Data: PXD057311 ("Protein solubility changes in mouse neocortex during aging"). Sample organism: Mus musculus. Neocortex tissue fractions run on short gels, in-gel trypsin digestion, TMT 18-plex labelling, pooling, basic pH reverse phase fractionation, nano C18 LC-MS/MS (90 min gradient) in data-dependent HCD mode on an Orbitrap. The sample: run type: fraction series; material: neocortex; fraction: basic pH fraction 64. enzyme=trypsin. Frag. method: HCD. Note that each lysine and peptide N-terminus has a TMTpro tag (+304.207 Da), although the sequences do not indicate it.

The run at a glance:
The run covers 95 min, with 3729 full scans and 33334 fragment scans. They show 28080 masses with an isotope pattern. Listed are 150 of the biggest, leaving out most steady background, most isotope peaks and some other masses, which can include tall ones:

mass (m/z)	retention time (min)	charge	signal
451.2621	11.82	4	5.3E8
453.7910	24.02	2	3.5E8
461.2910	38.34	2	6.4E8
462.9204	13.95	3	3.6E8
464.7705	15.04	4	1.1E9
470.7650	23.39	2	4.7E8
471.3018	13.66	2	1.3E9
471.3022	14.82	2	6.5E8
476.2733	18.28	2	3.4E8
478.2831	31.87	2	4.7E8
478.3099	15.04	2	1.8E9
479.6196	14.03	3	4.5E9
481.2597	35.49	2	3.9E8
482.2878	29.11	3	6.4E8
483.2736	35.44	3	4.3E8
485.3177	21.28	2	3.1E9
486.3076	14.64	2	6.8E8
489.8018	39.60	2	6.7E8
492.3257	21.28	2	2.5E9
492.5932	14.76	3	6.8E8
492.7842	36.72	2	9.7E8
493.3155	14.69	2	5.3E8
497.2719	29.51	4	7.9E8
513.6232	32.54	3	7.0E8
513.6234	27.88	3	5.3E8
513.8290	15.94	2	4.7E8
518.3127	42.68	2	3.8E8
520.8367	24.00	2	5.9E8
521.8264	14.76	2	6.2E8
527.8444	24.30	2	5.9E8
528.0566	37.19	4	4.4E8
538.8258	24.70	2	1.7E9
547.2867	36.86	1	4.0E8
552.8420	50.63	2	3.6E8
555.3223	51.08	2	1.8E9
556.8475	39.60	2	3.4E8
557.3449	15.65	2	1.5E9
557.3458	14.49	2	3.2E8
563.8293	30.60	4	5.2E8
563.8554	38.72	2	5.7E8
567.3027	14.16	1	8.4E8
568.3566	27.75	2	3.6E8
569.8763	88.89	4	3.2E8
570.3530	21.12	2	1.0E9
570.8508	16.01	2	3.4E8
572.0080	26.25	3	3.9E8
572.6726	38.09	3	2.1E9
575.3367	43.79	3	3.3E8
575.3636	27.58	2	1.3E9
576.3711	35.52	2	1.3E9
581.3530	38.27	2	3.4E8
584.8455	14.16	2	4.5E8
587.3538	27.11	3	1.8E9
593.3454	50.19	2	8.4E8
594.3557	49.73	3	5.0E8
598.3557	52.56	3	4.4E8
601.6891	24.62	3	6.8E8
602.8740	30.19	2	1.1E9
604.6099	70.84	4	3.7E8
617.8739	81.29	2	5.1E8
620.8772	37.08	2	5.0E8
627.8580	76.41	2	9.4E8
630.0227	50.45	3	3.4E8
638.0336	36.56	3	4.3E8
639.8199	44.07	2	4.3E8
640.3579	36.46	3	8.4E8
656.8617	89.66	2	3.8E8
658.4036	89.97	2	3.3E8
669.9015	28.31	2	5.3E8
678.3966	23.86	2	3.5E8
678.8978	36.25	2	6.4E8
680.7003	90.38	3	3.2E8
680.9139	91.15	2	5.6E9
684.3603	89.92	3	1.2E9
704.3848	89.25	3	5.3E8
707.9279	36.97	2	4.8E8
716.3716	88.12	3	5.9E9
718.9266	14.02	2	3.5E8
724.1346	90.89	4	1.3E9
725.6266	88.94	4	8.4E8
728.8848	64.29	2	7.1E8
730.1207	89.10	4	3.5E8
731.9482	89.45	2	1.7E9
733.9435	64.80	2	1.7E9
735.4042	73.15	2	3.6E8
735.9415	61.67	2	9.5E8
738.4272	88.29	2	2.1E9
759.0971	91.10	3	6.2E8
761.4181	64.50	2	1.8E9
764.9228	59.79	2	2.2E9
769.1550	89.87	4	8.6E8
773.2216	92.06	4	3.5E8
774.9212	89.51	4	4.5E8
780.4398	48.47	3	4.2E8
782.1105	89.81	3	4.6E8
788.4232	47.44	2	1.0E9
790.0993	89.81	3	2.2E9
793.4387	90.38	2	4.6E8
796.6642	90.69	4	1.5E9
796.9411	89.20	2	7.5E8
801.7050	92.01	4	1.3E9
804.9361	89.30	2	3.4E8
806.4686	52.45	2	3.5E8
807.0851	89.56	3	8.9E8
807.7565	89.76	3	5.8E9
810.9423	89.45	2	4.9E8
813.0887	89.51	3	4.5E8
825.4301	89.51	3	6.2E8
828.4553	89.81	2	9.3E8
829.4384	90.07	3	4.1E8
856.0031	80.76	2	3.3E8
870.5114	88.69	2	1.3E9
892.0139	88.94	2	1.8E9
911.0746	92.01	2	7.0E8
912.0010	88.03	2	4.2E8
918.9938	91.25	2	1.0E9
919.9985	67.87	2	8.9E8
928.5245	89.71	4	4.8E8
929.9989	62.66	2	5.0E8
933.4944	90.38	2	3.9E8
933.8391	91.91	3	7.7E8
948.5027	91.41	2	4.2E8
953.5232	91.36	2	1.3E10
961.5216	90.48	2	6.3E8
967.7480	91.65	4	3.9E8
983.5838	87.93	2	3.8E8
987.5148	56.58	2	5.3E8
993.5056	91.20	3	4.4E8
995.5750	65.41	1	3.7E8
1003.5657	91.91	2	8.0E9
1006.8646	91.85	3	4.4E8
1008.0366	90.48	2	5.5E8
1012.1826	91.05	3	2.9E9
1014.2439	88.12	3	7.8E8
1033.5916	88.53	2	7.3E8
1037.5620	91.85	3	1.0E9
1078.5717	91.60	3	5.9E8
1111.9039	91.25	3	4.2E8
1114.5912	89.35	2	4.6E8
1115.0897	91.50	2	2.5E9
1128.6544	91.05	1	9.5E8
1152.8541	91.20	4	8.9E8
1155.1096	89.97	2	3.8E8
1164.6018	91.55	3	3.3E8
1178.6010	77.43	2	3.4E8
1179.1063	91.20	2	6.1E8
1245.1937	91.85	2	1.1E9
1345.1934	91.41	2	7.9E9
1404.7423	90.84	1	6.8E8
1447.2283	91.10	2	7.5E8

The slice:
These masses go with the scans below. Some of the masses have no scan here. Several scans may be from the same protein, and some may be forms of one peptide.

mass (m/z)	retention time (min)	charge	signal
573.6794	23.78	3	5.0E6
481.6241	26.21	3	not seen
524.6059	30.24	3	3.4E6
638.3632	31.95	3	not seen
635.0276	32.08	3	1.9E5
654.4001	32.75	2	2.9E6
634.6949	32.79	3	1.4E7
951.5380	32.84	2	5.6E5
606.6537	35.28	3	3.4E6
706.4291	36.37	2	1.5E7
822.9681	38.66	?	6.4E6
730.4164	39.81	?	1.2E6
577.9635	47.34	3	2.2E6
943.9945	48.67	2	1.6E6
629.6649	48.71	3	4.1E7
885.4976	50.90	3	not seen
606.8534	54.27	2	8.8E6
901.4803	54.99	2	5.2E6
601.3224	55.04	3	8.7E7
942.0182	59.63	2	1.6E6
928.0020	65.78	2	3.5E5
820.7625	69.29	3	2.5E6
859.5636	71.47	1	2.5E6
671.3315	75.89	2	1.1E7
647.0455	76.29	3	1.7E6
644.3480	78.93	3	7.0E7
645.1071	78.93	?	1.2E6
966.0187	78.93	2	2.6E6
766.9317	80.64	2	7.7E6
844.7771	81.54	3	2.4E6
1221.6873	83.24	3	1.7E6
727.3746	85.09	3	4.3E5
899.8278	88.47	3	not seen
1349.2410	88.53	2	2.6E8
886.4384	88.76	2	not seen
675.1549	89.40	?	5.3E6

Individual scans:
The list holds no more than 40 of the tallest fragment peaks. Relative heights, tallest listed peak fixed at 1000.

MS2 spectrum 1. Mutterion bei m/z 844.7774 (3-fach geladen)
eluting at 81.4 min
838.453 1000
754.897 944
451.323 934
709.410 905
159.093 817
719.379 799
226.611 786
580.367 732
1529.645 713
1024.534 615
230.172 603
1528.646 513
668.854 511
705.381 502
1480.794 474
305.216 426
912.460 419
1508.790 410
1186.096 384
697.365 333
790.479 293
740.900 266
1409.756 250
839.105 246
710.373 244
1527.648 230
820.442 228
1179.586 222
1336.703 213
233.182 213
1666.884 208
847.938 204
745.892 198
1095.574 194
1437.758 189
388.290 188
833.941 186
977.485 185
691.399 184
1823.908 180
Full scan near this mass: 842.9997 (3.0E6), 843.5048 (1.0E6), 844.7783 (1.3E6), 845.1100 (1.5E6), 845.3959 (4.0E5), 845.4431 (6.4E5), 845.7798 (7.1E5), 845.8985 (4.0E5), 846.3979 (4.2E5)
Peak identities:
451.323  y1 +K
580.367  y2 +E
709.410  y3 +E
838.453  y4 +E
1024.534  y5 +W
1095.574  y6 +A
790.479  b4
1336.703  b10
668.854  b10^2
1437.758  b11 +T
719.379  b11^2
1508.790  b12 +A
754.897  b12^2
847.938  b13^2 +W
1823.908  b14 +E
912.460  b14^2
691.399  y3-H2O
820.442  y4-H2O
1179.586  y7-NH3
710.373  b11-H2O^2
745.892  b12-H2O^2
1409.756  a11
1480.794  a12
839.105  parent-NH3^3
159.093  imm(W)
305.216  cleaved tag
Proposed sequence: TIRDNFGGGNTAWEEEK
ID confidence: 99%
Could also be: -
From: Protein disulfide isomerase Creld1 (Creld1, Q91XD7)

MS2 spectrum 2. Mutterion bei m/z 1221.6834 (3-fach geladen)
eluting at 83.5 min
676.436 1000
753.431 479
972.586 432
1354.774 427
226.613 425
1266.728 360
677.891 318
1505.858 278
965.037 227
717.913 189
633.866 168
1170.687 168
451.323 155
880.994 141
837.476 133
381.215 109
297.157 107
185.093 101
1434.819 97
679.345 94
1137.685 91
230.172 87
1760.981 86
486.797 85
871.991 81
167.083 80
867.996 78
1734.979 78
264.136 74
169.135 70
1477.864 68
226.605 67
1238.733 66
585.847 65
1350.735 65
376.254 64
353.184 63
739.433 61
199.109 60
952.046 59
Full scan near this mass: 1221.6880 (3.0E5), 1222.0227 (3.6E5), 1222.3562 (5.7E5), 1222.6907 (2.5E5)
Peak identities:
451.323  y1 +K
676.436  y3 +PQ
972.586  y6 +PAQ
486.797  y6^2
1170.687  y8 +PT
585.847  y8^2
1354.774  y10 +PS
677.891  y10^2
1734.979  y14
867.996  y14^2
952.046  y16^2 +PA
376.254  b1 +A
1137.685  b5
1266.728  b6 +E
633.866  b6^2
1434.819  b8 +PA
717.913  b8^2
1505.858  b9 +A
753.431  b9^2
837.476  b11^2 +PA
1760.981  b12 +S
880.994  b12^2
965.037  b14^2 +PA
871.991  b12-H2O^2
1238.733  a6
1477.864  a9
167.083  internal SP-H2O
185.093  internal SP
199.109  internal PT
297.157  internal PAQ
353.184  internal PASP
381.215  internal PSPV
Proposed sequence: AAEEKEPAAPASPAPSPVPSPTPAQPQK
ID confidence: 90%
Could also be: -
From: MAP7 domain-containing protein 1 (Map7d1, A2AJI0)

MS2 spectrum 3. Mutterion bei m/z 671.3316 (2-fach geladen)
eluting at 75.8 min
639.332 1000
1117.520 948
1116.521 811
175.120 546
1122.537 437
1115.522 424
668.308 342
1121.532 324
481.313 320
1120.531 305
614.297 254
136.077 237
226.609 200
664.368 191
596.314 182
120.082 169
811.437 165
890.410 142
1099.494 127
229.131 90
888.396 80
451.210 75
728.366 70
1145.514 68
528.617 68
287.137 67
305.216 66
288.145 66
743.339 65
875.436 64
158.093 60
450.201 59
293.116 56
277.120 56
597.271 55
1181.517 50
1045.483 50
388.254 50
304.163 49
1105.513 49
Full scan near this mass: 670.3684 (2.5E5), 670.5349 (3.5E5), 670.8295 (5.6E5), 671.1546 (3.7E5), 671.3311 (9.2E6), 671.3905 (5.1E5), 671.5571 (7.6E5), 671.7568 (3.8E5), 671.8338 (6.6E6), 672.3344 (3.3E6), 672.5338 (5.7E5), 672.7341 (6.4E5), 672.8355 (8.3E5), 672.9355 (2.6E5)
Peak identities:
175.120  y1 +R
304.163  y2 +E
614.297  y4 +FY
743.339  y5 +E
890.410  y6 +F
728.366  b3 +M[Oxidation]FE
875.436  b4 +F
158.093  y1-NH3
287.137  y2-NH3
450.201  y3-NH3
597.271  y4-NH3
664.368  b3-CH4SO
811.437  b4-CH4SO
639.332  parent-CH4SO^2
120.082  imm(F)
136.077  imm(Y)
305.216  cleaved tag
Proposed sequence: M[Oxidation]FEFYER
ID confidence: 99%
Could also be: -
From: NADH dehydrogenase [ubiquinone] iron-sulfur protein 2, mitochondrial (Ndufs2, Q91WD5)

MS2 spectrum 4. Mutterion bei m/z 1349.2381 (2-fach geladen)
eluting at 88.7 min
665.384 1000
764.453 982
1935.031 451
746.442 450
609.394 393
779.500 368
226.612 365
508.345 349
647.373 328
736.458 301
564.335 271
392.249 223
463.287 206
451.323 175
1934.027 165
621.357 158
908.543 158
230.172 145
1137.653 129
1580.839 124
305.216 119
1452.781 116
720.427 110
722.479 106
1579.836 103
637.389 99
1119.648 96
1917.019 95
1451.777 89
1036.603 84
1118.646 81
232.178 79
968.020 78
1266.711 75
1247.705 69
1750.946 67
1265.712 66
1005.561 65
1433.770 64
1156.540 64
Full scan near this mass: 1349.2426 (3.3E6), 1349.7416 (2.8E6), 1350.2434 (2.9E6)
Peak identities:
451.323  y1 +K
508.345  y2 +G
609.394  y3 +T
722.479  y4 +L
779.500  y5 +G
908.543  y6 +E
1036.603  y7 +Q
1137.653  y8 +T
1265.712  y9 +Q
1451.777  y11 +GE
1579.836  y13 +GA
1934.027  y17
392.249  b1 +S
463.287  b2 +A
564.335  b3 +T
665.384  b4 +T
764.453  b5 +V
1005.561  b8 +PSG
1118.646  b9 +L
1119.648  y8-H2O
1247.705  y9-H2O
1433.770  y11-H2O
647.373  b4-H2O
746.442  b5-H2O
637.389  a4
736.458  a5
305.216  cleaved tag
1266.711  y9 13C
1452.781  y11 13C
1580.839  y13 13C
Proposed sequence: SATTVPSGLGAGEQTQEGLTGK
ID confidence: 99%
Could also be: -
From: Protein bassoon (Bsn, O88737)

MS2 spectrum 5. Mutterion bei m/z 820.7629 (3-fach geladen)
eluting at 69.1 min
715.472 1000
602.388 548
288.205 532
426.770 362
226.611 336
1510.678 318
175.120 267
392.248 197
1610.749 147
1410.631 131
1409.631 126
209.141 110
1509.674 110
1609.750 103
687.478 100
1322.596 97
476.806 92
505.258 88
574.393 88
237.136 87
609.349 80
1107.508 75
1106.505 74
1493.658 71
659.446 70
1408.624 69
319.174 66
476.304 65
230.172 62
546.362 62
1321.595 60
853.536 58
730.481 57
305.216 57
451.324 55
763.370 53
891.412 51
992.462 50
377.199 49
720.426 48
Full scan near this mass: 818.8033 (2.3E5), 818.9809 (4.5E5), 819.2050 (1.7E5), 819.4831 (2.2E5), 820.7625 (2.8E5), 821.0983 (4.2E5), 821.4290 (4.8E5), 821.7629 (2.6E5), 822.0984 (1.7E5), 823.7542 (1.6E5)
Peak identities:
175.120  y1 +R
288.205  y2 +L
891.412  y7
992.462  y8 +T
1106.505  y9 +N
1321.595  y11 +SQ
1408.624  y12 +S
1509.674  y13 +T
392.248  b1 +S
602.388  b3 +PL
715.472  b4 +I
426.770  b5^2 +H
476.304  b6^2 +V
574.393  a3
687.478  a4
209.141  internal HV-CO
237.136  internal HV
305.216  cleaved tag
1107.508  y9 13C
1322.596  y11 13C
Proposed sequence: SPLIHVTSSQNTETEEDLR
ID confidence: 99%
Could also be: -
From: G protein-regulated inducer of neurite outgrowth 3 (Gprin3, Q8BWS5)

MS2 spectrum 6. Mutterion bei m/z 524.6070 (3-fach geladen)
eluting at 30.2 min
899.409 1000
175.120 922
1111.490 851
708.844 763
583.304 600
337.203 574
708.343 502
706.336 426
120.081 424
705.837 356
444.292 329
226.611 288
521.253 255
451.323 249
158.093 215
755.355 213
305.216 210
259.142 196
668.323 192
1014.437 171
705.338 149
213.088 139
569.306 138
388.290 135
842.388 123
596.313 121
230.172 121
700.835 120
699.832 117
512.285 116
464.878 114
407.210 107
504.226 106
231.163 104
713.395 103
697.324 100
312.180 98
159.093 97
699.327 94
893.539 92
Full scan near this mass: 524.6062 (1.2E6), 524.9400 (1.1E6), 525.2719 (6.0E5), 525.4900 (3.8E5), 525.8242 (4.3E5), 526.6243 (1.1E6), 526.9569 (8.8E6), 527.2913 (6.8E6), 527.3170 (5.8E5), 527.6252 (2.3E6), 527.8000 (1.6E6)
Peak identities:
175.120  y1 +R
407.210  y3 +MT
521.253  y4 +N
668.323  y5 +F
755.355  y6 +S
842.388  y7 +S
899.409  y8 +G
1014.437  y9 +D
1111.490  y10 +P
231.163  b1^2 +R
337.203  b3^2 +PD
583.304  b8^2
158.093  y1-NH3
259.142  y2-NH3
504.226  y4-NH3
713.395  b4-NH3
213.088  internal PD
120.081  imm(F)
305.216  cleaved tag
Proposed sequence: RPDGSSFNMTR
ID confidence: 99%
Could also be: -
From: Fructose-bisphosphate aldolase (Aldoa, A6ZI44)

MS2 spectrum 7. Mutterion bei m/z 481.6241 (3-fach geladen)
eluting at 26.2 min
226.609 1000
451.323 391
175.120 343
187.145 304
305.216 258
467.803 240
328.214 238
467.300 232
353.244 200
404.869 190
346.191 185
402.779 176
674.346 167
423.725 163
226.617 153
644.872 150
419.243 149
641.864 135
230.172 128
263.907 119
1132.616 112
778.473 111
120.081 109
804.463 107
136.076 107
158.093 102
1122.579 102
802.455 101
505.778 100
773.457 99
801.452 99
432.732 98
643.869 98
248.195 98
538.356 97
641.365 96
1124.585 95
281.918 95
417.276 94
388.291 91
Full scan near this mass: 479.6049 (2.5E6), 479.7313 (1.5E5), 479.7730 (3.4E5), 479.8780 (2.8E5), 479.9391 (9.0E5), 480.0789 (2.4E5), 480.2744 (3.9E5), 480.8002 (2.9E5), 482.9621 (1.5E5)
Peak identities:
451.323  y1 +K
538.356  y2 +S
346.191  b3^2 +RDD
804.463  b4 +L
674.346  b3-NH3
305.216  cleaved tag
Proposed sequence: RDDLTSK
ID confidence: 90%
Could also be: -
From: Sodium channel protein type 7 subunit alpha (Scn7a, B1AYL1)

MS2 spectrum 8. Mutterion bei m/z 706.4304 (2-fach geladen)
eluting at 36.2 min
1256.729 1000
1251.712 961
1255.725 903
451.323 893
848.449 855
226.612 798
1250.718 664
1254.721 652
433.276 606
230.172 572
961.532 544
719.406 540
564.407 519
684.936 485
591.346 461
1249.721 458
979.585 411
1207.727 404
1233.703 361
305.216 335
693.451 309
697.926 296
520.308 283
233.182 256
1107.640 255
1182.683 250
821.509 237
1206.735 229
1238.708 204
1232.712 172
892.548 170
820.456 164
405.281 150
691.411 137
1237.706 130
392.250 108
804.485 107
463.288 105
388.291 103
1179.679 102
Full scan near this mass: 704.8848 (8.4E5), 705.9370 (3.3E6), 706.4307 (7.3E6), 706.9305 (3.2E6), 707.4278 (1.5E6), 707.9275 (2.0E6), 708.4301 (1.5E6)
Peak identities:
451.323  y1 +K
564.407  y2 +L
693.451  y3 +E
821.509  y4 +Q
892.548  y5 +A
979.585  y6 +S
433.276  b1 +Q
520.308  b2 +S
591.346  b3 +A
719.406  b4 +Q
848.449  b5 +E
961.532  b6 +L
804.485  y4-NH3
405.281  a1
691.411  a4
820.456  a5
305.216  cleaved tag
Proposed sequence: QSAQELK
ID confidence: 99%
Could also be: -
From: Target of rapamycin complex 2 subunit MAPKAP1 (Mapkap1, Q8BKH7)

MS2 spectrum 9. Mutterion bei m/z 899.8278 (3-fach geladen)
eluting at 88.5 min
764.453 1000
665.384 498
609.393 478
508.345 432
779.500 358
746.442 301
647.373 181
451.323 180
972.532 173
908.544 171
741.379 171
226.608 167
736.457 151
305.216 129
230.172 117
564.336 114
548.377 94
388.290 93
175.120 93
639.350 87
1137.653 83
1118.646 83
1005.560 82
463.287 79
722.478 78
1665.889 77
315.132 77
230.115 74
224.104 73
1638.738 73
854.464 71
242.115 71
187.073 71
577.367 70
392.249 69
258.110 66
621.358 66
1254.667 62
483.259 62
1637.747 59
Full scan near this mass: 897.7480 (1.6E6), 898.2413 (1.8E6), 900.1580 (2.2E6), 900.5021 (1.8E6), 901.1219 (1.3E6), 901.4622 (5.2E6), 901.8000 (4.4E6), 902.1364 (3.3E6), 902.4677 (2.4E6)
The same neutral mass as scan 4, at another charge and at about the same time. Shared peaks include scan 4's b9, y1, y2, y3, y4, y5, y6 and y8.
Peak identities:
451.323  y1 +K
508.345  y2 +G
609.393  y3 +T
722.478  y4 +L
779.500  y5 +G
908.544  y6 +E
1137.653  y8 +TQ
392.249  b1 +S
463.287  b2 +A
564.336  b3 +T
665.384  b4 +T
764.453  b5 +V
1005.560  b8 +PSG
1118.646  b9 +L
647.373  b4-H2O
746.442  b5-H2O
736.457  a5
187.073  internal GE
224.104  internal PSG-H2O
230.115  internal QT
242.115  internal PSG
258.110  internal EQ
315.132  internal GEQ
483.259  internal PSGLGA
305.216  cleaved tag
Proposed sequence: SATTVPSGLGAGEQTQEGLTGK
ID confidence: 99%
Could also be: -
From: Protein bassoon (Bsn, O88737)

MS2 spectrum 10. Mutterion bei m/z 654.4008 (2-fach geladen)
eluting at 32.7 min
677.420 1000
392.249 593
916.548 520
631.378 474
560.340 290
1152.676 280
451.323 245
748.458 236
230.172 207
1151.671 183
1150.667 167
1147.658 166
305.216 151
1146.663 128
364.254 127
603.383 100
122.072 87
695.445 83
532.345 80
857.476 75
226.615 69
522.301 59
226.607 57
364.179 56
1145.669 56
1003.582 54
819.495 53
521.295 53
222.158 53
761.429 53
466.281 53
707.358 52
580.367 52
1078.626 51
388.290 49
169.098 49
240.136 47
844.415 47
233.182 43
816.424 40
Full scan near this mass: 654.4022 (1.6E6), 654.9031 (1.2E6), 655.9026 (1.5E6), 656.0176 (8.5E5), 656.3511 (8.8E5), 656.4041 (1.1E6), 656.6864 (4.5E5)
Peak identities:
451.323  y1 +K
580.367  y2 +E
677.420  y3 +P
748.458  y4 +A
819.495  y5 +A
916.548  y6 +P
392.249  b1 +S
560.340  b3 +PA
631.378  b4 +A
857.476  b6 +PE
364.254  a1
532.345  a3
603.383  a4
169.098  internal PA
240.136  internal PAA
305.216  cleaved tag
Proposed sequence: SPAAPEK
ID confidence: 99%
Could also be: -
From: Cytosolic endo-beta-N-acetylglucosaminidase (Engase, Q8BX80)

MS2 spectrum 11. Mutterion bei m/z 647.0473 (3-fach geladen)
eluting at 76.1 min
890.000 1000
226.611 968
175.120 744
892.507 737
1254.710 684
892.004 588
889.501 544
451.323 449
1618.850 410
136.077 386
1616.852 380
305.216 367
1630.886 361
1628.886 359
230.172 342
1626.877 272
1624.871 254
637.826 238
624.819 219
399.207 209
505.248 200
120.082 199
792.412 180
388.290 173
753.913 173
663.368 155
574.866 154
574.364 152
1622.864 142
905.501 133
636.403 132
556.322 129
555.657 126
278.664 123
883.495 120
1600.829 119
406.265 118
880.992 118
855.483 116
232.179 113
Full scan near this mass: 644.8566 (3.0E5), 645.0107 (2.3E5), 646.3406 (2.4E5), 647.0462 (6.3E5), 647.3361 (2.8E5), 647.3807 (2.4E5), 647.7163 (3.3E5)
Peak identities:
451.323  y1 +K
636.403  y3 +AN
574.364  y7^2
406.265  b1 +T
663.368  b3 +QE
792.412  b4 +E
905.501  b5 +L
305.216  cleaved tag
574.866  y7^2 13C
Proposed sequence: TQEELRELANK
ID confidence: 90%
Could also be: -
From: Sarcolemmal membrane-associated protein (Slmap, Q3URD3)

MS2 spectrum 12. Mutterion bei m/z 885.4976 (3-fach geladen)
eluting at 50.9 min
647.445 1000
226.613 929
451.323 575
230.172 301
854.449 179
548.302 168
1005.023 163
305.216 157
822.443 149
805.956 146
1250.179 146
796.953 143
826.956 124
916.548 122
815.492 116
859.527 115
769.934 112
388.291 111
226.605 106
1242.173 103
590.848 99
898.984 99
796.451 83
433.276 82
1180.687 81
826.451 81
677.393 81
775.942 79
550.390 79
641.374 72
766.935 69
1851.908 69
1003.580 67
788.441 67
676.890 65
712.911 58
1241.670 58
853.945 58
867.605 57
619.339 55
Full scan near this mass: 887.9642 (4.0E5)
Peak identities:
451.323  y1 +K
550.390  y2 +V
647.445  y3 +P
859.527  y5 +PD
916.548  y6 +G
1003.580  y7 +S
433.276  b1 +Q
548.302  b2 +D
619.339  b3 +A
1180.687  b5 +KE
590.848  b5^2
641.374  b6^2 +T
676.890  b7^2 +A
826.451  b10^2 +ANN
305.216  cleaved tag
677.393  b7^2 13C
826.956  b10^2 13C
Proposed sequence: QDAKETAANNSGPDPVK
ID confidence: 99%
Could also be: -
From: MAP7 domain-containing protein 1 (Map7d1, A2AJI0)

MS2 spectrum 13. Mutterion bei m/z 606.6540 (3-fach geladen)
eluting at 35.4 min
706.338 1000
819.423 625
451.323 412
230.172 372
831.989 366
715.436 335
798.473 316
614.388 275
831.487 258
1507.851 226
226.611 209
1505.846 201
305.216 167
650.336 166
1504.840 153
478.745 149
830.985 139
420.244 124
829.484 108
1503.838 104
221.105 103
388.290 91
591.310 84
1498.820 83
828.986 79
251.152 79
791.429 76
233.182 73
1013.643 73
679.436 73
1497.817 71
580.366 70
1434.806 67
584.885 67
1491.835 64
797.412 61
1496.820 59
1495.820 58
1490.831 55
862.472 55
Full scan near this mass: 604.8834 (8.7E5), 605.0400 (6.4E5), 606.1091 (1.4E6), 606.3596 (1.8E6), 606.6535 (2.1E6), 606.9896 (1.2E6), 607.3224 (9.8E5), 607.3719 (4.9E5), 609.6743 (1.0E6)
Peak identities:
451.323  y1 +K
614.388  y2 +Y
715.436  y3 +T
862.472  y4 +M[Oxidation]
420.244  b1 +D
591.310  b3 +GN
706.338  b4 +D
819.423  b5 +L
478.745  b6^2 +H
798.473  y4-CH4SO
791.429  a5
251.152  internal LH
305.216  cleaved tag
Proposed sequence: DGNDLHM[Oxidation]TYK
ID confidence: 99%
Could also be: -
From: DnaJ homolog subfamily A member 2 (Dnaja2, Q9QYJ0)

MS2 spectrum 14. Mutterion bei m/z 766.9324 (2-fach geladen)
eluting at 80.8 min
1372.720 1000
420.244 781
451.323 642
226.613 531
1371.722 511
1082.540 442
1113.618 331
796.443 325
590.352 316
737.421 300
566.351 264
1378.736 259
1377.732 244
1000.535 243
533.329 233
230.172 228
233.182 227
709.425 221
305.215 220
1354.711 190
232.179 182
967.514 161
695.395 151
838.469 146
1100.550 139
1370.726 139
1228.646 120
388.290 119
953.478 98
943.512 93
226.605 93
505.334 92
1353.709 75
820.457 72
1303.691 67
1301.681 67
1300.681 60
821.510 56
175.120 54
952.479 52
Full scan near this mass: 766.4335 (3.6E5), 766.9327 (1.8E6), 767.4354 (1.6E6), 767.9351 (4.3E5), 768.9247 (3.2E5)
Peak identities:
451.323  y1 +K
566.351  y2 +D
695.395  y3 +E
796.443  y4 +T
943.512  y5 +F
1000.535  y6 +G
1113.618  y7 +L
420.244  b1 +D
533.329  b2 +L
590.352  b3 +G
737.421  b4 +F
838.469  b5 +T
967.514  b6 +E
1082.540  b7 +D
820.457  b5-H2O
505.334  a2
709.425  a4
305.215  cleaved tag
Proposed sequence: DLGFTEDK
ID confidence: 99%
Could also be: -
From: Protein bassoon (Bsn, O88737)

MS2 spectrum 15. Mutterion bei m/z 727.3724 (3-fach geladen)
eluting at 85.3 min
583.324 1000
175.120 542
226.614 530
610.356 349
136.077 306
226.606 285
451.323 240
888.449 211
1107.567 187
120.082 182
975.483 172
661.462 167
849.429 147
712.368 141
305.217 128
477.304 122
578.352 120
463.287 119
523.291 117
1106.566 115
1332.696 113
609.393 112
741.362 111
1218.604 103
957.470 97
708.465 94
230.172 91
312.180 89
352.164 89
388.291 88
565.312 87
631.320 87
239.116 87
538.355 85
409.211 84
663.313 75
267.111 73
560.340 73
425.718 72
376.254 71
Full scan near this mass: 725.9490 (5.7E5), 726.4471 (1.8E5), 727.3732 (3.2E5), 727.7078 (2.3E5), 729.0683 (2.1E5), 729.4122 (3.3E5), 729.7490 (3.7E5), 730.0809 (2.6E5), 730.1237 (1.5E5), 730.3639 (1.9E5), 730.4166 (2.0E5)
Peak identities:
175.120  y1 +R
583.324  y5
712.368  y6 +E
849.429  y7 +H
1106.566  y10 +SGL
376.254  b1 +A
463.287  b2 +S
610.356  b3 +F
888.449  b5 +YD
975.483  b6 +S
1218.604  b9 +VSG
565.312  y5-H2O
957.470  b6-H2O
239.116  internal HE-CO
267.111  internal HE
409.211  internal PPVD
120.082  imm(F)
136.077  imm(Y)
305.217  cleaved tag
Proposed sequence: ASFYDSVSGLHEPPVDR
ID confidence: 99%
Could also be: -
From: Myosin-10 (Myh10, Q5SV64)

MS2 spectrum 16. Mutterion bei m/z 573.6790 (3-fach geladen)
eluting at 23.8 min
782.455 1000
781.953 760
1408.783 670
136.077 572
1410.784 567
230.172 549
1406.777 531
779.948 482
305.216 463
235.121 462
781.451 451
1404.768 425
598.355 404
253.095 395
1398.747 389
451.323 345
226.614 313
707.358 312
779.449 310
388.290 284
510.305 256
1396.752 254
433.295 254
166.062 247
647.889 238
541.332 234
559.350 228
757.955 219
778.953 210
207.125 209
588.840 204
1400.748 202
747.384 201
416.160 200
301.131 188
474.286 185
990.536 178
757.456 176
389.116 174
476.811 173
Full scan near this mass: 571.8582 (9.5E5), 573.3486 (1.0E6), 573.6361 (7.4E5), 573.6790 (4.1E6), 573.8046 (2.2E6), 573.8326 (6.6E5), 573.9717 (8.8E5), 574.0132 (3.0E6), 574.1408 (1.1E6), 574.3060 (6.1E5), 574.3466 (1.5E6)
Peak identities:
451.323  y1 +K
707.358  b4
305.216  cleaved tag
Proposed sequence: SEADKEK
ID confidence: 90%
Could also be: -
From: Reticulophagy regulator 1 (Retreg1, Q8VE91)

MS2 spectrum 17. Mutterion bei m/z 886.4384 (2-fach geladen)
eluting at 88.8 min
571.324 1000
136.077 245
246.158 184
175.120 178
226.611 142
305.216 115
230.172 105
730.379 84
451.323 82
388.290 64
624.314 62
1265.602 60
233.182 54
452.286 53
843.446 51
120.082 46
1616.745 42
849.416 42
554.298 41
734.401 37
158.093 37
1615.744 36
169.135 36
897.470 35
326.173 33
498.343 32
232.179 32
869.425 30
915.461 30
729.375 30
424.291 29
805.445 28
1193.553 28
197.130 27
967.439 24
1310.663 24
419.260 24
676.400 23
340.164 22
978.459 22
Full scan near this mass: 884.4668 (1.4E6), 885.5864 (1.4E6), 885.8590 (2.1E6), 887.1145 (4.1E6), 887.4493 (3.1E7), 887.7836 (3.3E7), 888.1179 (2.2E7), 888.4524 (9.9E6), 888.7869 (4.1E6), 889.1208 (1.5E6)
Peak identities:
175.120  y1 +R
624.314  y6
967.439  y9 +PMD
1265.602  y13
734.401  b5
805.445  b6 +A
158.093  y1-NH3
120.082  imm(F)
305.216  cleaved tag
Proposed sequence: SDGGLAPMDAFSGSR
ID confidence: 80%
Could also be: -
From: 5-oxoprolinase (Oplah, Q8K010), if the peptide is right

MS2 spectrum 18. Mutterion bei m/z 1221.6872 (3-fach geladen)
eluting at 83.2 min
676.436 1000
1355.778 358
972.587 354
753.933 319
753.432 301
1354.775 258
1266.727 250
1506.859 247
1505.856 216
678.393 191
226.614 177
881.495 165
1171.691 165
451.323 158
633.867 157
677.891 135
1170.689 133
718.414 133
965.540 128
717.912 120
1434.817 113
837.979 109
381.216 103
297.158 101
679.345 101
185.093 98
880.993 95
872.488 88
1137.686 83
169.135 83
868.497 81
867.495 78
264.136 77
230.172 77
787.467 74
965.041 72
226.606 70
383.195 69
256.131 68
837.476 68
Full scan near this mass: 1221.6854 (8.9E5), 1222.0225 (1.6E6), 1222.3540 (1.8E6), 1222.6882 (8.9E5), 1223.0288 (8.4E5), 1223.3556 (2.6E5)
The same precursor as scan 2 and at about the same time. The peaks in common include scan 2's b12^2, b14^2, y1, y3, y6, y8, y10 and y10^2.
Peak identities:
451.323  y1 +K
676.436  y3 +PQ
972.587  y6 +PAQ
1170.689  y8 +PT
1354.775  y10 +PS
677.891  y10^2
1137.686  b5
1266.727  b6 +E
633.867  b6^2
1434.817  b8 +PA
717.912  b8^2
1505.856  b9 +A
753.432  b9^2
837.476  b11^2 +PA
880.993  b12^2 +S
965.041  b14^2 +PA
787.467  y4-NH3
718.414  y11-H2O^2
872.488  b12-NH3^2
185.093  internal SP
256.131  internal PAS
297.158  internal PAQ
381.216  internal PSPV
383.195  internal PSPT
678.393  y10^2 13C
753.933  b9^2 13C
837.979  b11^2 13C
881.495  b12^2 13C
965.540  b14^2 13C
1171.691  y8 13C
1355.778  y10 13C
1506.859  b9 13C
Proposed sequence: AAEEKEPAAPASPAPSPVPSPTPAQPQK
ID confidence: 90%
Could also be: -
From: MAP7 domain-containing protein 1 (Map7d1, A2AJI0)

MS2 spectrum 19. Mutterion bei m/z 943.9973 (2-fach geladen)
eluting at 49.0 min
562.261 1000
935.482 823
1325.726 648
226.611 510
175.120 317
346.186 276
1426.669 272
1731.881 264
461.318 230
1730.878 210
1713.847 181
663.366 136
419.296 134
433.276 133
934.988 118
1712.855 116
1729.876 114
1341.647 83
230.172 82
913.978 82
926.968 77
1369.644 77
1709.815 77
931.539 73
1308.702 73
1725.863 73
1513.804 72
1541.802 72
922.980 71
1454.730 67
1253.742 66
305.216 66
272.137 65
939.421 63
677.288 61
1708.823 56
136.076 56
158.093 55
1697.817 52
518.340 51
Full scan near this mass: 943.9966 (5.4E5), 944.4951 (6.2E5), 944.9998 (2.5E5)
Peak identities:
175.120  y1 +R
346.186  y3 +GN
562.261  y5 +SE
677.288  y6 +D
939.421  y8 +YV
1369.644  y12
1426.669  y13 +G
461.318  b1 +R
518.340  b2 +G
1325.726  b9
663.366  b9^2
1541.802  b11 +SE
1712.855  b13 +GN
158.093  y1-NH3
272.137  y2-NH3
931.539  b6-NH3
1308.702  b9-NH3
1513.804  a11
934.988  parent-H2O^2
935.482  parent-NH3^2
136.076  imm(Y)
305.216  cleaved tag
1713.847  b13 13C
Proposed sequence: RGPGLYYVDSEGNR
ID confidence: 99%
Could also be: -
From: Proteasome subunit beta type-5 (Psmb5, O55234)

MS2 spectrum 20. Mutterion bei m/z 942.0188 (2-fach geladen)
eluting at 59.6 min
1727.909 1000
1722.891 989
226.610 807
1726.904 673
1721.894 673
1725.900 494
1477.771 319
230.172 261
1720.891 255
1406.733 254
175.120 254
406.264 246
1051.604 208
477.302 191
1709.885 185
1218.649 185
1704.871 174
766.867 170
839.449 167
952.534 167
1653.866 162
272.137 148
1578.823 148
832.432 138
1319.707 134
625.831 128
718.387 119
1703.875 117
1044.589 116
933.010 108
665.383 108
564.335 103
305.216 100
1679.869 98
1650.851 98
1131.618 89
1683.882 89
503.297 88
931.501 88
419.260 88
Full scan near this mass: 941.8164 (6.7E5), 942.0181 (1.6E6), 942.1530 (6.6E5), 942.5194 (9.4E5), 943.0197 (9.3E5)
Peak identities:
175.120  y1 +R
503.297  y4 +TLN
718.387  y6 +SQ
832.432  y7 +N
931.501  y8 +V
1044.589  y9 +L
1131.618  y10 +S
1218.649  y11 +S
1319.707  y12 +T
1406.733  y13 +S
1477.771  y14 +A
406.264  b1 +T
477.302  b2 +A
564.335  b3 +S
665.383  b4 +T
839.449  b6 +SS
952.534  b7 +L
1051.604  b8 +V
272.137  y2-NH3
933.010  parent-H2O^2
305.216  cleaved tag
Proposed sequence: TASTSSLVNSQTLNR
ID confidence: 99%
Could also be: -
From: TGF-beta-activated kinase 1 and MAP3K7-binding protein 2 (Tab2, Q99K90)

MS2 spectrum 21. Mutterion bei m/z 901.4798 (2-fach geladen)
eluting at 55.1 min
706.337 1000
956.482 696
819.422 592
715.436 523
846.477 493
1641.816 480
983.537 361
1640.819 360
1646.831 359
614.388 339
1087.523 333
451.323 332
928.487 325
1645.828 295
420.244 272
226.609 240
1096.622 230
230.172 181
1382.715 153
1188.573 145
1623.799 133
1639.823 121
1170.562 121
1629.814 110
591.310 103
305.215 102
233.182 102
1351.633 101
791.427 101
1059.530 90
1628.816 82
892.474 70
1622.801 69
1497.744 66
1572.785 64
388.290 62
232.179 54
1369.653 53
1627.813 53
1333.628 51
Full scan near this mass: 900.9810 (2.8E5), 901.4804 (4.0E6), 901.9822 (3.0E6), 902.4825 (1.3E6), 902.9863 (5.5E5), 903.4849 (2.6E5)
Relative to scan 13, the neutral mass is about 16.00 Da lighter. Shared peaks include scan 13's b1, b3, b4, b5, y1, y2 and y3. Moved by the same mass: that scan's y4 to 846.477.
Peak identities:
451.323  y1 +K
614.388  y2 +Y
715.436  y3 +T
846.477  y4 +M
983.537  y5 +H
1096.622  y6 +L
1382.715  y9 +GND
420.244  b1 +D
591.310  b3 +GN
706.337  b4 +D
819.422  b5 +L
956.482  b6 +H
1087.523  b7 +M
1188.573  b8 +T
1351.633  b9 +Y
1170.562  b8-H2O
1333.628  b9-H2O
791.427  a5
928.487  a6
1059.530  a7
892.474  parent-H2O^2
305.215  cleaved tag
Proposed sequence: DGNDLHMTYK
ID confidence: 99%
Could also be: -
From: DnaJ homolog subfamily A member 2 (Dnaja2, Q9QYJ0)

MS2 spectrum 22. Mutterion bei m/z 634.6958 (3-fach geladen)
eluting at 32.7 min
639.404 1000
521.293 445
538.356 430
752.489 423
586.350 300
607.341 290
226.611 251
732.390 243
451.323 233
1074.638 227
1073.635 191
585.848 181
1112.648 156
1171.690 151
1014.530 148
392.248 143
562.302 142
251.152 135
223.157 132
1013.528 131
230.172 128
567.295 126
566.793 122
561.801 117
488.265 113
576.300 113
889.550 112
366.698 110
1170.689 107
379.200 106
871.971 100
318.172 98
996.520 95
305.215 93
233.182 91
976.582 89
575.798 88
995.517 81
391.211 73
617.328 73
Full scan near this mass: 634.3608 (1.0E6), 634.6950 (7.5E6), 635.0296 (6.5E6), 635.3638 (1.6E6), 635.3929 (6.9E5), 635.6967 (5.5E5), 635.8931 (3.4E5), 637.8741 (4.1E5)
Peak identities:
451.323  y1 +K
538.356  y2 +S
639.404  y3 +T
752.489  y4 +L
889.550  y5 +H
976.582  y6 +S
1073.635  y7 +P
1170.689  y8 +P
585.848  y8^2
392.248  b1 +S
521.293  b2 +E
732.390  b4 +NP
1013.528  b7 +PPS
575.798  b8^2 +H
617.328  b3-H2O
995.517  b7-H2O
566.793  b8-H2O^2
607.341  a3
223.157  internal HL-CO
251.152  internal HL
379.200  internal PPPS
305.215  cleaved tag
567.295  b8-H2O^2 13C
576.300  b8^2 13C
996.520  b7-H2O 13C
1014.530  b7 13C
1074.638  y7 13C
1171.690  y8 13C
Proposed sequence: SENPPPSHLTSK
ID confidence: 99%
Could also be: -
From: G protein-regulated inducer of neurite outgrowth 3 (Gprin3, Q8BWS5)

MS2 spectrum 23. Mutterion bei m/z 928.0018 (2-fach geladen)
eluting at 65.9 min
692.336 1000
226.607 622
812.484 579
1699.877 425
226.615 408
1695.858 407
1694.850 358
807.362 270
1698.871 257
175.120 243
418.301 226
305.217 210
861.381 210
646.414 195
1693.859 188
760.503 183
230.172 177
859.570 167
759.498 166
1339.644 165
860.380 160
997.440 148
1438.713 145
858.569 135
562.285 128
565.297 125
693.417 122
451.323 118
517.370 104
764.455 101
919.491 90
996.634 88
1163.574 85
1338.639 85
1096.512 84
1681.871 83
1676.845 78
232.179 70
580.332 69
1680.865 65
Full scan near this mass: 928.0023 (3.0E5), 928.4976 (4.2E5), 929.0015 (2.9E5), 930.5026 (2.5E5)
Peak identities:
175.120  y1 +R
860.380  y7
997.440  y8 +H
1096.512  y9 +V
1338.639  y11 +EI
418.301  b1 +L
517.370  b2 +V
646.414  b3 +E
759.498  b4 +I
858.569  b5 +V
919.491  parent-NH3^2
305.217  cleaved tag
Proposed sequence: LVEIVHPSQEEDR
ID confidence: 99%
Could also be: -
From: Serine/threonine-protein phosphatase 6 regulatory subunit 3 (Ppp6r3, Q922D4)

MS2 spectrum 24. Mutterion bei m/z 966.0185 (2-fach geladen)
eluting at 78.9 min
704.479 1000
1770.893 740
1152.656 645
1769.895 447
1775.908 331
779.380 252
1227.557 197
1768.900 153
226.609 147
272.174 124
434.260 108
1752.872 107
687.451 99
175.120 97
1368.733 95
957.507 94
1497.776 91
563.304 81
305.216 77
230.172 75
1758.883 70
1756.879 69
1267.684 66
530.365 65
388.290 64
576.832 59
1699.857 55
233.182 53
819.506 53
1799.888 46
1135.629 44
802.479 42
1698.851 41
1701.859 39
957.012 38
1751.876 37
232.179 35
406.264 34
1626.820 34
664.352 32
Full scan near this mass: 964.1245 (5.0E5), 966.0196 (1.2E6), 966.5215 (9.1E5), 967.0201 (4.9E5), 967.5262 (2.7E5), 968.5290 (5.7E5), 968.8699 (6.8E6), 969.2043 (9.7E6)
Peak identities:
175.120  y1 +R
272.174  y2 +P
704.479  y3 +K
819.506  y4 +D
1152.656  y6 +WF
576.832  y6^2
1267.684  y7 +D
1368.733  y8 +T
1497.776  y9 +E
434.260  b1 +E
563.304  b2 +E
664.352  b3 +T
779.380  b4 +D
1227.557  b7 +WFD
687.451  y3-NH3
802.479  y4-NH3
1135.629  y6-NH3
406.264  a1
957.012  parent-H2O^2
957.507  parent-NH3^2
530.365  internal KP
305.216  cleaved tag
Proposed sequence: EETDWFDKPR
ID confidence: 99%
Could also be: -
From: Protein bassoon (Bsn, O88737) (or a close relative)

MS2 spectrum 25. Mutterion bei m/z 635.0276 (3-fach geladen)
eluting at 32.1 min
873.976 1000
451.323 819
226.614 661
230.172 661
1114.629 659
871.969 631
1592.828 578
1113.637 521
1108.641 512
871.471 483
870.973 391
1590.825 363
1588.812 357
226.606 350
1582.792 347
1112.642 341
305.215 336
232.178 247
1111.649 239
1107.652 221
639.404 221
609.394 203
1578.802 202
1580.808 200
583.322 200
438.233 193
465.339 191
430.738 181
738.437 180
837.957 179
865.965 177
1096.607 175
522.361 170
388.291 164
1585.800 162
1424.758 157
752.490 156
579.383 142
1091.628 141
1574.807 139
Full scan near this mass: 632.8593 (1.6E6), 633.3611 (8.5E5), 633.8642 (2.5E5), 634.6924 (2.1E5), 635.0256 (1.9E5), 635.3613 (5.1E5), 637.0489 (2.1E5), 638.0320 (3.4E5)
Peak identities:
451.323  y1 +K
522.361  y2 +A
609.394  y3 +S
738.437  y4 +E
583.322  b7^2
305.215  cleaved tag
Proposed sequence: AYRNQVEESAK
ID confidence: 90%
Could also be: -
From: Sarcolemmal membrane-associated protein (Slmap, Q3URD3)

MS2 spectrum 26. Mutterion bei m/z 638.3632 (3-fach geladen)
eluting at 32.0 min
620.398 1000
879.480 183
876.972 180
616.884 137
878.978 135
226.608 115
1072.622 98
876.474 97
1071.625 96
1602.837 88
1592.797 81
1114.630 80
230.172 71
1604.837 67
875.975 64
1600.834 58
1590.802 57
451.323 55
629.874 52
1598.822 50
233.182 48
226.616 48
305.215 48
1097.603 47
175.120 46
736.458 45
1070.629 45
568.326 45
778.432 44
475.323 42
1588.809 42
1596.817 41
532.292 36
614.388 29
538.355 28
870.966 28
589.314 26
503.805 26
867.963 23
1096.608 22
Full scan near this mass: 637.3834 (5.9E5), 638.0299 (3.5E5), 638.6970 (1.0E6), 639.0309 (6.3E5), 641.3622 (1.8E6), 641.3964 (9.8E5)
Peak identities:
451.323  y1 +K
538.355  y2 +S
736.458  y4 +PT
503.805  y6^2 +RN
568.326  y7^2 +E
778.432  b5
532.292  b7^2 +ER
589.314  b8^2 +N
305.215  cleaved tag
Proposed sequence: SSLGEERNPTSK
ID confidence: 90%
Could also be: -
From: Protein polybromo-1 (Pbrm1, Q8BSQ9)

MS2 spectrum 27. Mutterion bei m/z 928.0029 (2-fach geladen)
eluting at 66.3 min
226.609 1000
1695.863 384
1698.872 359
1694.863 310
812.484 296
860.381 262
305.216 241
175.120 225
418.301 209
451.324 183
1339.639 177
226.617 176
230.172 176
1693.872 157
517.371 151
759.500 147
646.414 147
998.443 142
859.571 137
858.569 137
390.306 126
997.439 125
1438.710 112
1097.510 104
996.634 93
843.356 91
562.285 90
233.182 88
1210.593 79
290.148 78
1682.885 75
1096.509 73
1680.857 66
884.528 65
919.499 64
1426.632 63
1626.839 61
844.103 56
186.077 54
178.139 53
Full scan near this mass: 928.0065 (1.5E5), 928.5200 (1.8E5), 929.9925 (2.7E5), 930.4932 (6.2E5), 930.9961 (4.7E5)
Same precursor as scan 23 and at about the same time. The peaks in common include that scan's b2, b3, b4, b5, y1, y7, y8 and y9.
Peak identities:
175.120  y1 +R
290.148  y2 +D
860.381  y7
997.439  y8 +H
1096.509  y9 +V
418.301  b1 +L
517.371  b2 +V
646.414  b3 +E
759.500  b4 +I
858.569  b5 +V
843.356  y7-NH3
390.306  a1
919.499  parent-NH3^2
305.216  cleaved tag
859.571  b5 13C
998.443  y8 13C
Proposed sequence: LVEIVHPSQEEDR
ID confidence: 99%
Could also be: -
From: Serine/threonine-protein phosphatase 6 regulatory subunit 3 (Ppp6r3, Q922D4)

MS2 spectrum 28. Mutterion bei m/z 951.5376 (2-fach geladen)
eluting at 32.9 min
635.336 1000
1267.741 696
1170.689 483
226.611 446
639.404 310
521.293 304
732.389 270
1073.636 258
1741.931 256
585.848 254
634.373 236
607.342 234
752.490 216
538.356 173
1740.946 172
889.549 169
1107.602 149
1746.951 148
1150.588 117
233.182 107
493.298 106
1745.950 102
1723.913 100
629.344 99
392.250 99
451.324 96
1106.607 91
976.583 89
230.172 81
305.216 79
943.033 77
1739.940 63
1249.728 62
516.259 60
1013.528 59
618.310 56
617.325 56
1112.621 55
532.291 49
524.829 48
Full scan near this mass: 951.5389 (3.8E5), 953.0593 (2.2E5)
Same neutral mass as scan 22, at another charge and at about the same time. The peaks in common include scan 22's y2, y3, y4, y5, y6, y7, y8 and y8^2.
Peak identities:
451.324  y1 +K
538.356  y2 +S
639.404  y3 +T
752.490  y4 +L
889.549  y5 +H
976.583  y6 +S
1073.636  y7 +P
1170.689  y8 +P
585.848  y8^2
1267.741  y9 +P
634.373  y9^2
392.250  b1 +S
521.293  b2 +E
635.336  b3 +N
732.389  b4 +P
1013.528  b7 +PPS
1150.588  b8 +H
1249.728  y9-H2O
617.325  b3-H2O
618.310  b3-NH3
493.298  a2
607.342  a3
943.033  parent-NH3^2
516.259  internal PPPSH
532.291  internal PPSHL
629.344  internal PPPSHL
305.216  cleaved tag
Proposed sequence: SENPPPSHLTSK
ID confidence: 99%
Could also be: -
From: G protein-regulated inducer of neurite outgrowth 3 (Gprin3, Q8BWS5)

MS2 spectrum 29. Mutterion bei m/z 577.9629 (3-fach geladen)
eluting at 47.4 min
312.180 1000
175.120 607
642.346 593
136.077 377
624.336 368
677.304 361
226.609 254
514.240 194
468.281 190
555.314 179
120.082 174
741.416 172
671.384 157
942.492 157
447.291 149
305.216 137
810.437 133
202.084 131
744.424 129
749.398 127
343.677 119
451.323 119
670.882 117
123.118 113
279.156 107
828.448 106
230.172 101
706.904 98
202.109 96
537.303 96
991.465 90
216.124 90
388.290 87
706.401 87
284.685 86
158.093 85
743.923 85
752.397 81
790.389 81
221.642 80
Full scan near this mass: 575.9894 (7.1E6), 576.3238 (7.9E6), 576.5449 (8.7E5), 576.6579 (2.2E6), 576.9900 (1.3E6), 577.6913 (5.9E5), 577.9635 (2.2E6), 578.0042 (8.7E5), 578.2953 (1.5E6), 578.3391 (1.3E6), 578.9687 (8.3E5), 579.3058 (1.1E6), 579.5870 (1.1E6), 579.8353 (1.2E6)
Peak identities:
175.120  y1 +R
312.180  y2 +H
514.240  y4 +SD
677.304  y5 +Y
790.389  y6 +I
991.465  y8 +SN
468.281  b1 +Y
555.314  b2 +S
642.346  b3 +S
741.416  b4 +V
828.448  b5 +S
942.492  b6 +N
158.093  y1-NH3
537.303  b2-H2O
624.336  b3-H2O
810.437  b5-H2O
202.084  internal SN
136.077  imm(Y)
305.216  cleaved tag
Proposed sequence: YSSVSNIYSDHR
ID confidence: 99%
Could also be: -
From: Protein bassoon (Bsn, O88737)

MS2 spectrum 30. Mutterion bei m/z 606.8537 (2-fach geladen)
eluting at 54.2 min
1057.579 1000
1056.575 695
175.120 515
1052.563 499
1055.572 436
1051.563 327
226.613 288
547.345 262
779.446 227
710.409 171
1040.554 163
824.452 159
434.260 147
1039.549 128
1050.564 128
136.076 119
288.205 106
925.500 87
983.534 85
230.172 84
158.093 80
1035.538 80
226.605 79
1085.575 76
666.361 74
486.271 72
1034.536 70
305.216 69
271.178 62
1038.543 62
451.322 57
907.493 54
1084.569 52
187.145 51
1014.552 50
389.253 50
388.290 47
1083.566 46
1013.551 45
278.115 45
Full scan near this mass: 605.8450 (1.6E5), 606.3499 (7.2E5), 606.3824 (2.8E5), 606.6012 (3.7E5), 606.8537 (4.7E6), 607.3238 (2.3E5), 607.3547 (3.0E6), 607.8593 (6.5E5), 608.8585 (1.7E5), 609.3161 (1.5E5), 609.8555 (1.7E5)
Peak identities:
175.120  y1 +R
288.205  y2 +I
389.253  y3 +T
666.361  y5 +YN
779.446  y6 +L
434.260  b1 +E
547.345  b2 +L
710.409  b3 +Y
824.452  b4 +N
925.500  b5 +T
158.093  y1-NH3
271.178  y2-NH3
486.271  y4-NH3
907.493  b5-H2O
136.076  imm(Y)
305.216  cleaved tag
Proposed sequence: ELYNTIR
ID confidence: 75%
Could also be: EIYNTIR (prob. 20%)
Mass alone cannot separate the I and L versions.
From: Protein polybromo-1 (Pbrm1, Q8BSQ9)

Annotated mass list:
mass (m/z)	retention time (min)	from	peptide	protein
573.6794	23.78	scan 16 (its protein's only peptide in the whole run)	SEADKEK	Retreg1 (rests on one peptide)
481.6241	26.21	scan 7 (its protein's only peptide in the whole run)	RDDLTSK	Scn7a (rests on one peptide)
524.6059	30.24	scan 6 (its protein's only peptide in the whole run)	RPDGSSFNMTR	Aldoa (rests on one peptide)
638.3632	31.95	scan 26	SSLGEERNPTSK	Pbrm1
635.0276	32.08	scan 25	AYRNQVEESAK	Slmap
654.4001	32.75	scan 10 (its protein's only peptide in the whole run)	SPAAPEK	Engase (rests on one peptide)
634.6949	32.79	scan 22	SENPPPSHLTSK	Gprin3
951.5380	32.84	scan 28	SENPPPSHLTSK	Gprin3
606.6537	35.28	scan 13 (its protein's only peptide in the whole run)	DGNDLHM[Oxidation]TYK	Dnaja2 (rests on one peptide)
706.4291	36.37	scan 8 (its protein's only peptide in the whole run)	QSAQELK	Mapkap1 (rests on one peptide)
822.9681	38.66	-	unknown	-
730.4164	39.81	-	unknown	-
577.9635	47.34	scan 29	YSSVSNIYSDHR	Bsn
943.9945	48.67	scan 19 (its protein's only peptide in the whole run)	RGPGLYYVDSEGNR	Psmb5 (rests on one peptide)
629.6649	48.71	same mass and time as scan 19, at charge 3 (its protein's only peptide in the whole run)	RGPGLYYVDSEGNR	Psmb5 (rests on one peptide)
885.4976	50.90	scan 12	QDAKETAANNSGPDPVK	Map7d1
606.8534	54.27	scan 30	ELYNTIR (I or L uncertain)	Pbrm1
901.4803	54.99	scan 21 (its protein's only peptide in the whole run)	DGNDLHMTYK	Dnaja2 (rests on one peptide)
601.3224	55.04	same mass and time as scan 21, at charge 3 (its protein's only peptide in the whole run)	DGNDLHMTYK	Dnaja2 (rests on one peptide)
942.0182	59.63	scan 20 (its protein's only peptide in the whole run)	TASTSSLVNSQTLNR	Tab2 (rests on one peptide)
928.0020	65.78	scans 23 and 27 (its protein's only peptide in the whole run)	LVEIVHPSQEEDR	Ppp6r3 (rests on one peptide)
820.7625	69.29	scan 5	SPLIHVTSSQNTETEEDLR	Gprin3
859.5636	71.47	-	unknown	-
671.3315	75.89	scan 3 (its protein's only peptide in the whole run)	M[Oxidation]FEFYER	Ndufs2 (rests on one peptide)
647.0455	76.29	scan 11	TQEELRELANK	Slmap
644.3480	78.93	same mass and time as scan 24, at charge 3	EETDWFDKPR	Bsn (or a close relative)
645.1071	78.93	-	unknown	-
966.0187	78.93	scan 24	EETDWFDKPR	Bsn (or a close relative)
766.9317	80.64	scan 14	DLGFTEDK	Bsn
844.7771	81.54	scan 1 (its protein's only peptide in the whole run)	TIRDNFGGGNTAWEEEK	Creld1 (rests on one peptide)
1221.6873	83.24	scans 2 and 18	AAEEKEPAAPASPAPSPVPSPTPAQPQK	Map7d1
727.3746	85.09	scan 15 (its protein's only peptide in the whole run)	ASFYDSVSGLHEPPVDR	Myh10 (rests on one peptide)
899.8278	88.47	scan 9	SATTVPSGLGAGEQTQEGLTGK	Bsn
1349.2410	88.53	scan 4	SATTVPSGLGAGEQTQEGLTGK	Bsn
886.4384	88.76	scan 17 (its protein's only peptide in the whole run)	SDGGLAPMDAFSGSR (uncertain)	Oplah, if the peptide is right (rests on one peptide)
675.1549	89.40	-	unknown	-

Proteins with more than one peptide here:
- Scans 2, 12 and 18: 2 peptides of MAP7 domain-containing protein 1 (Map7d1, A2AJI0). These scans cover residues 533-560 and 736-752 of its 846 residues.
- Scans 4, 9, 14, 24 and 29: 4 peptides of Protein bassoon (Bsn, O88737). These scans cover residues 326-347, 1288-1295, 2066-2077 and 3588-3597 of its 3942 residues. 1 of the peptides could also come from a close relative.
- Scans 5, 22 and 28: 2 peptides of G protein-regulated inducer of neurite outgrowth 3 (Gprin3, Q8BWS5). These scans cover residues 253-264 and 414-432 of its 763 residues.
- Scans 11 and 25: 2 peptides of Sarcolemmal membrane-associated protein (Slmap, Q3URD3). These scans cover residues 296-306 and 550-560 of its 845 residues.
- Scans 26 and 30: 2 peptides of Protein polybromo-1 (Pbrm1, Q8BSQ9). These scans cover residues 52-58 and 318-329 of its 1634 residues.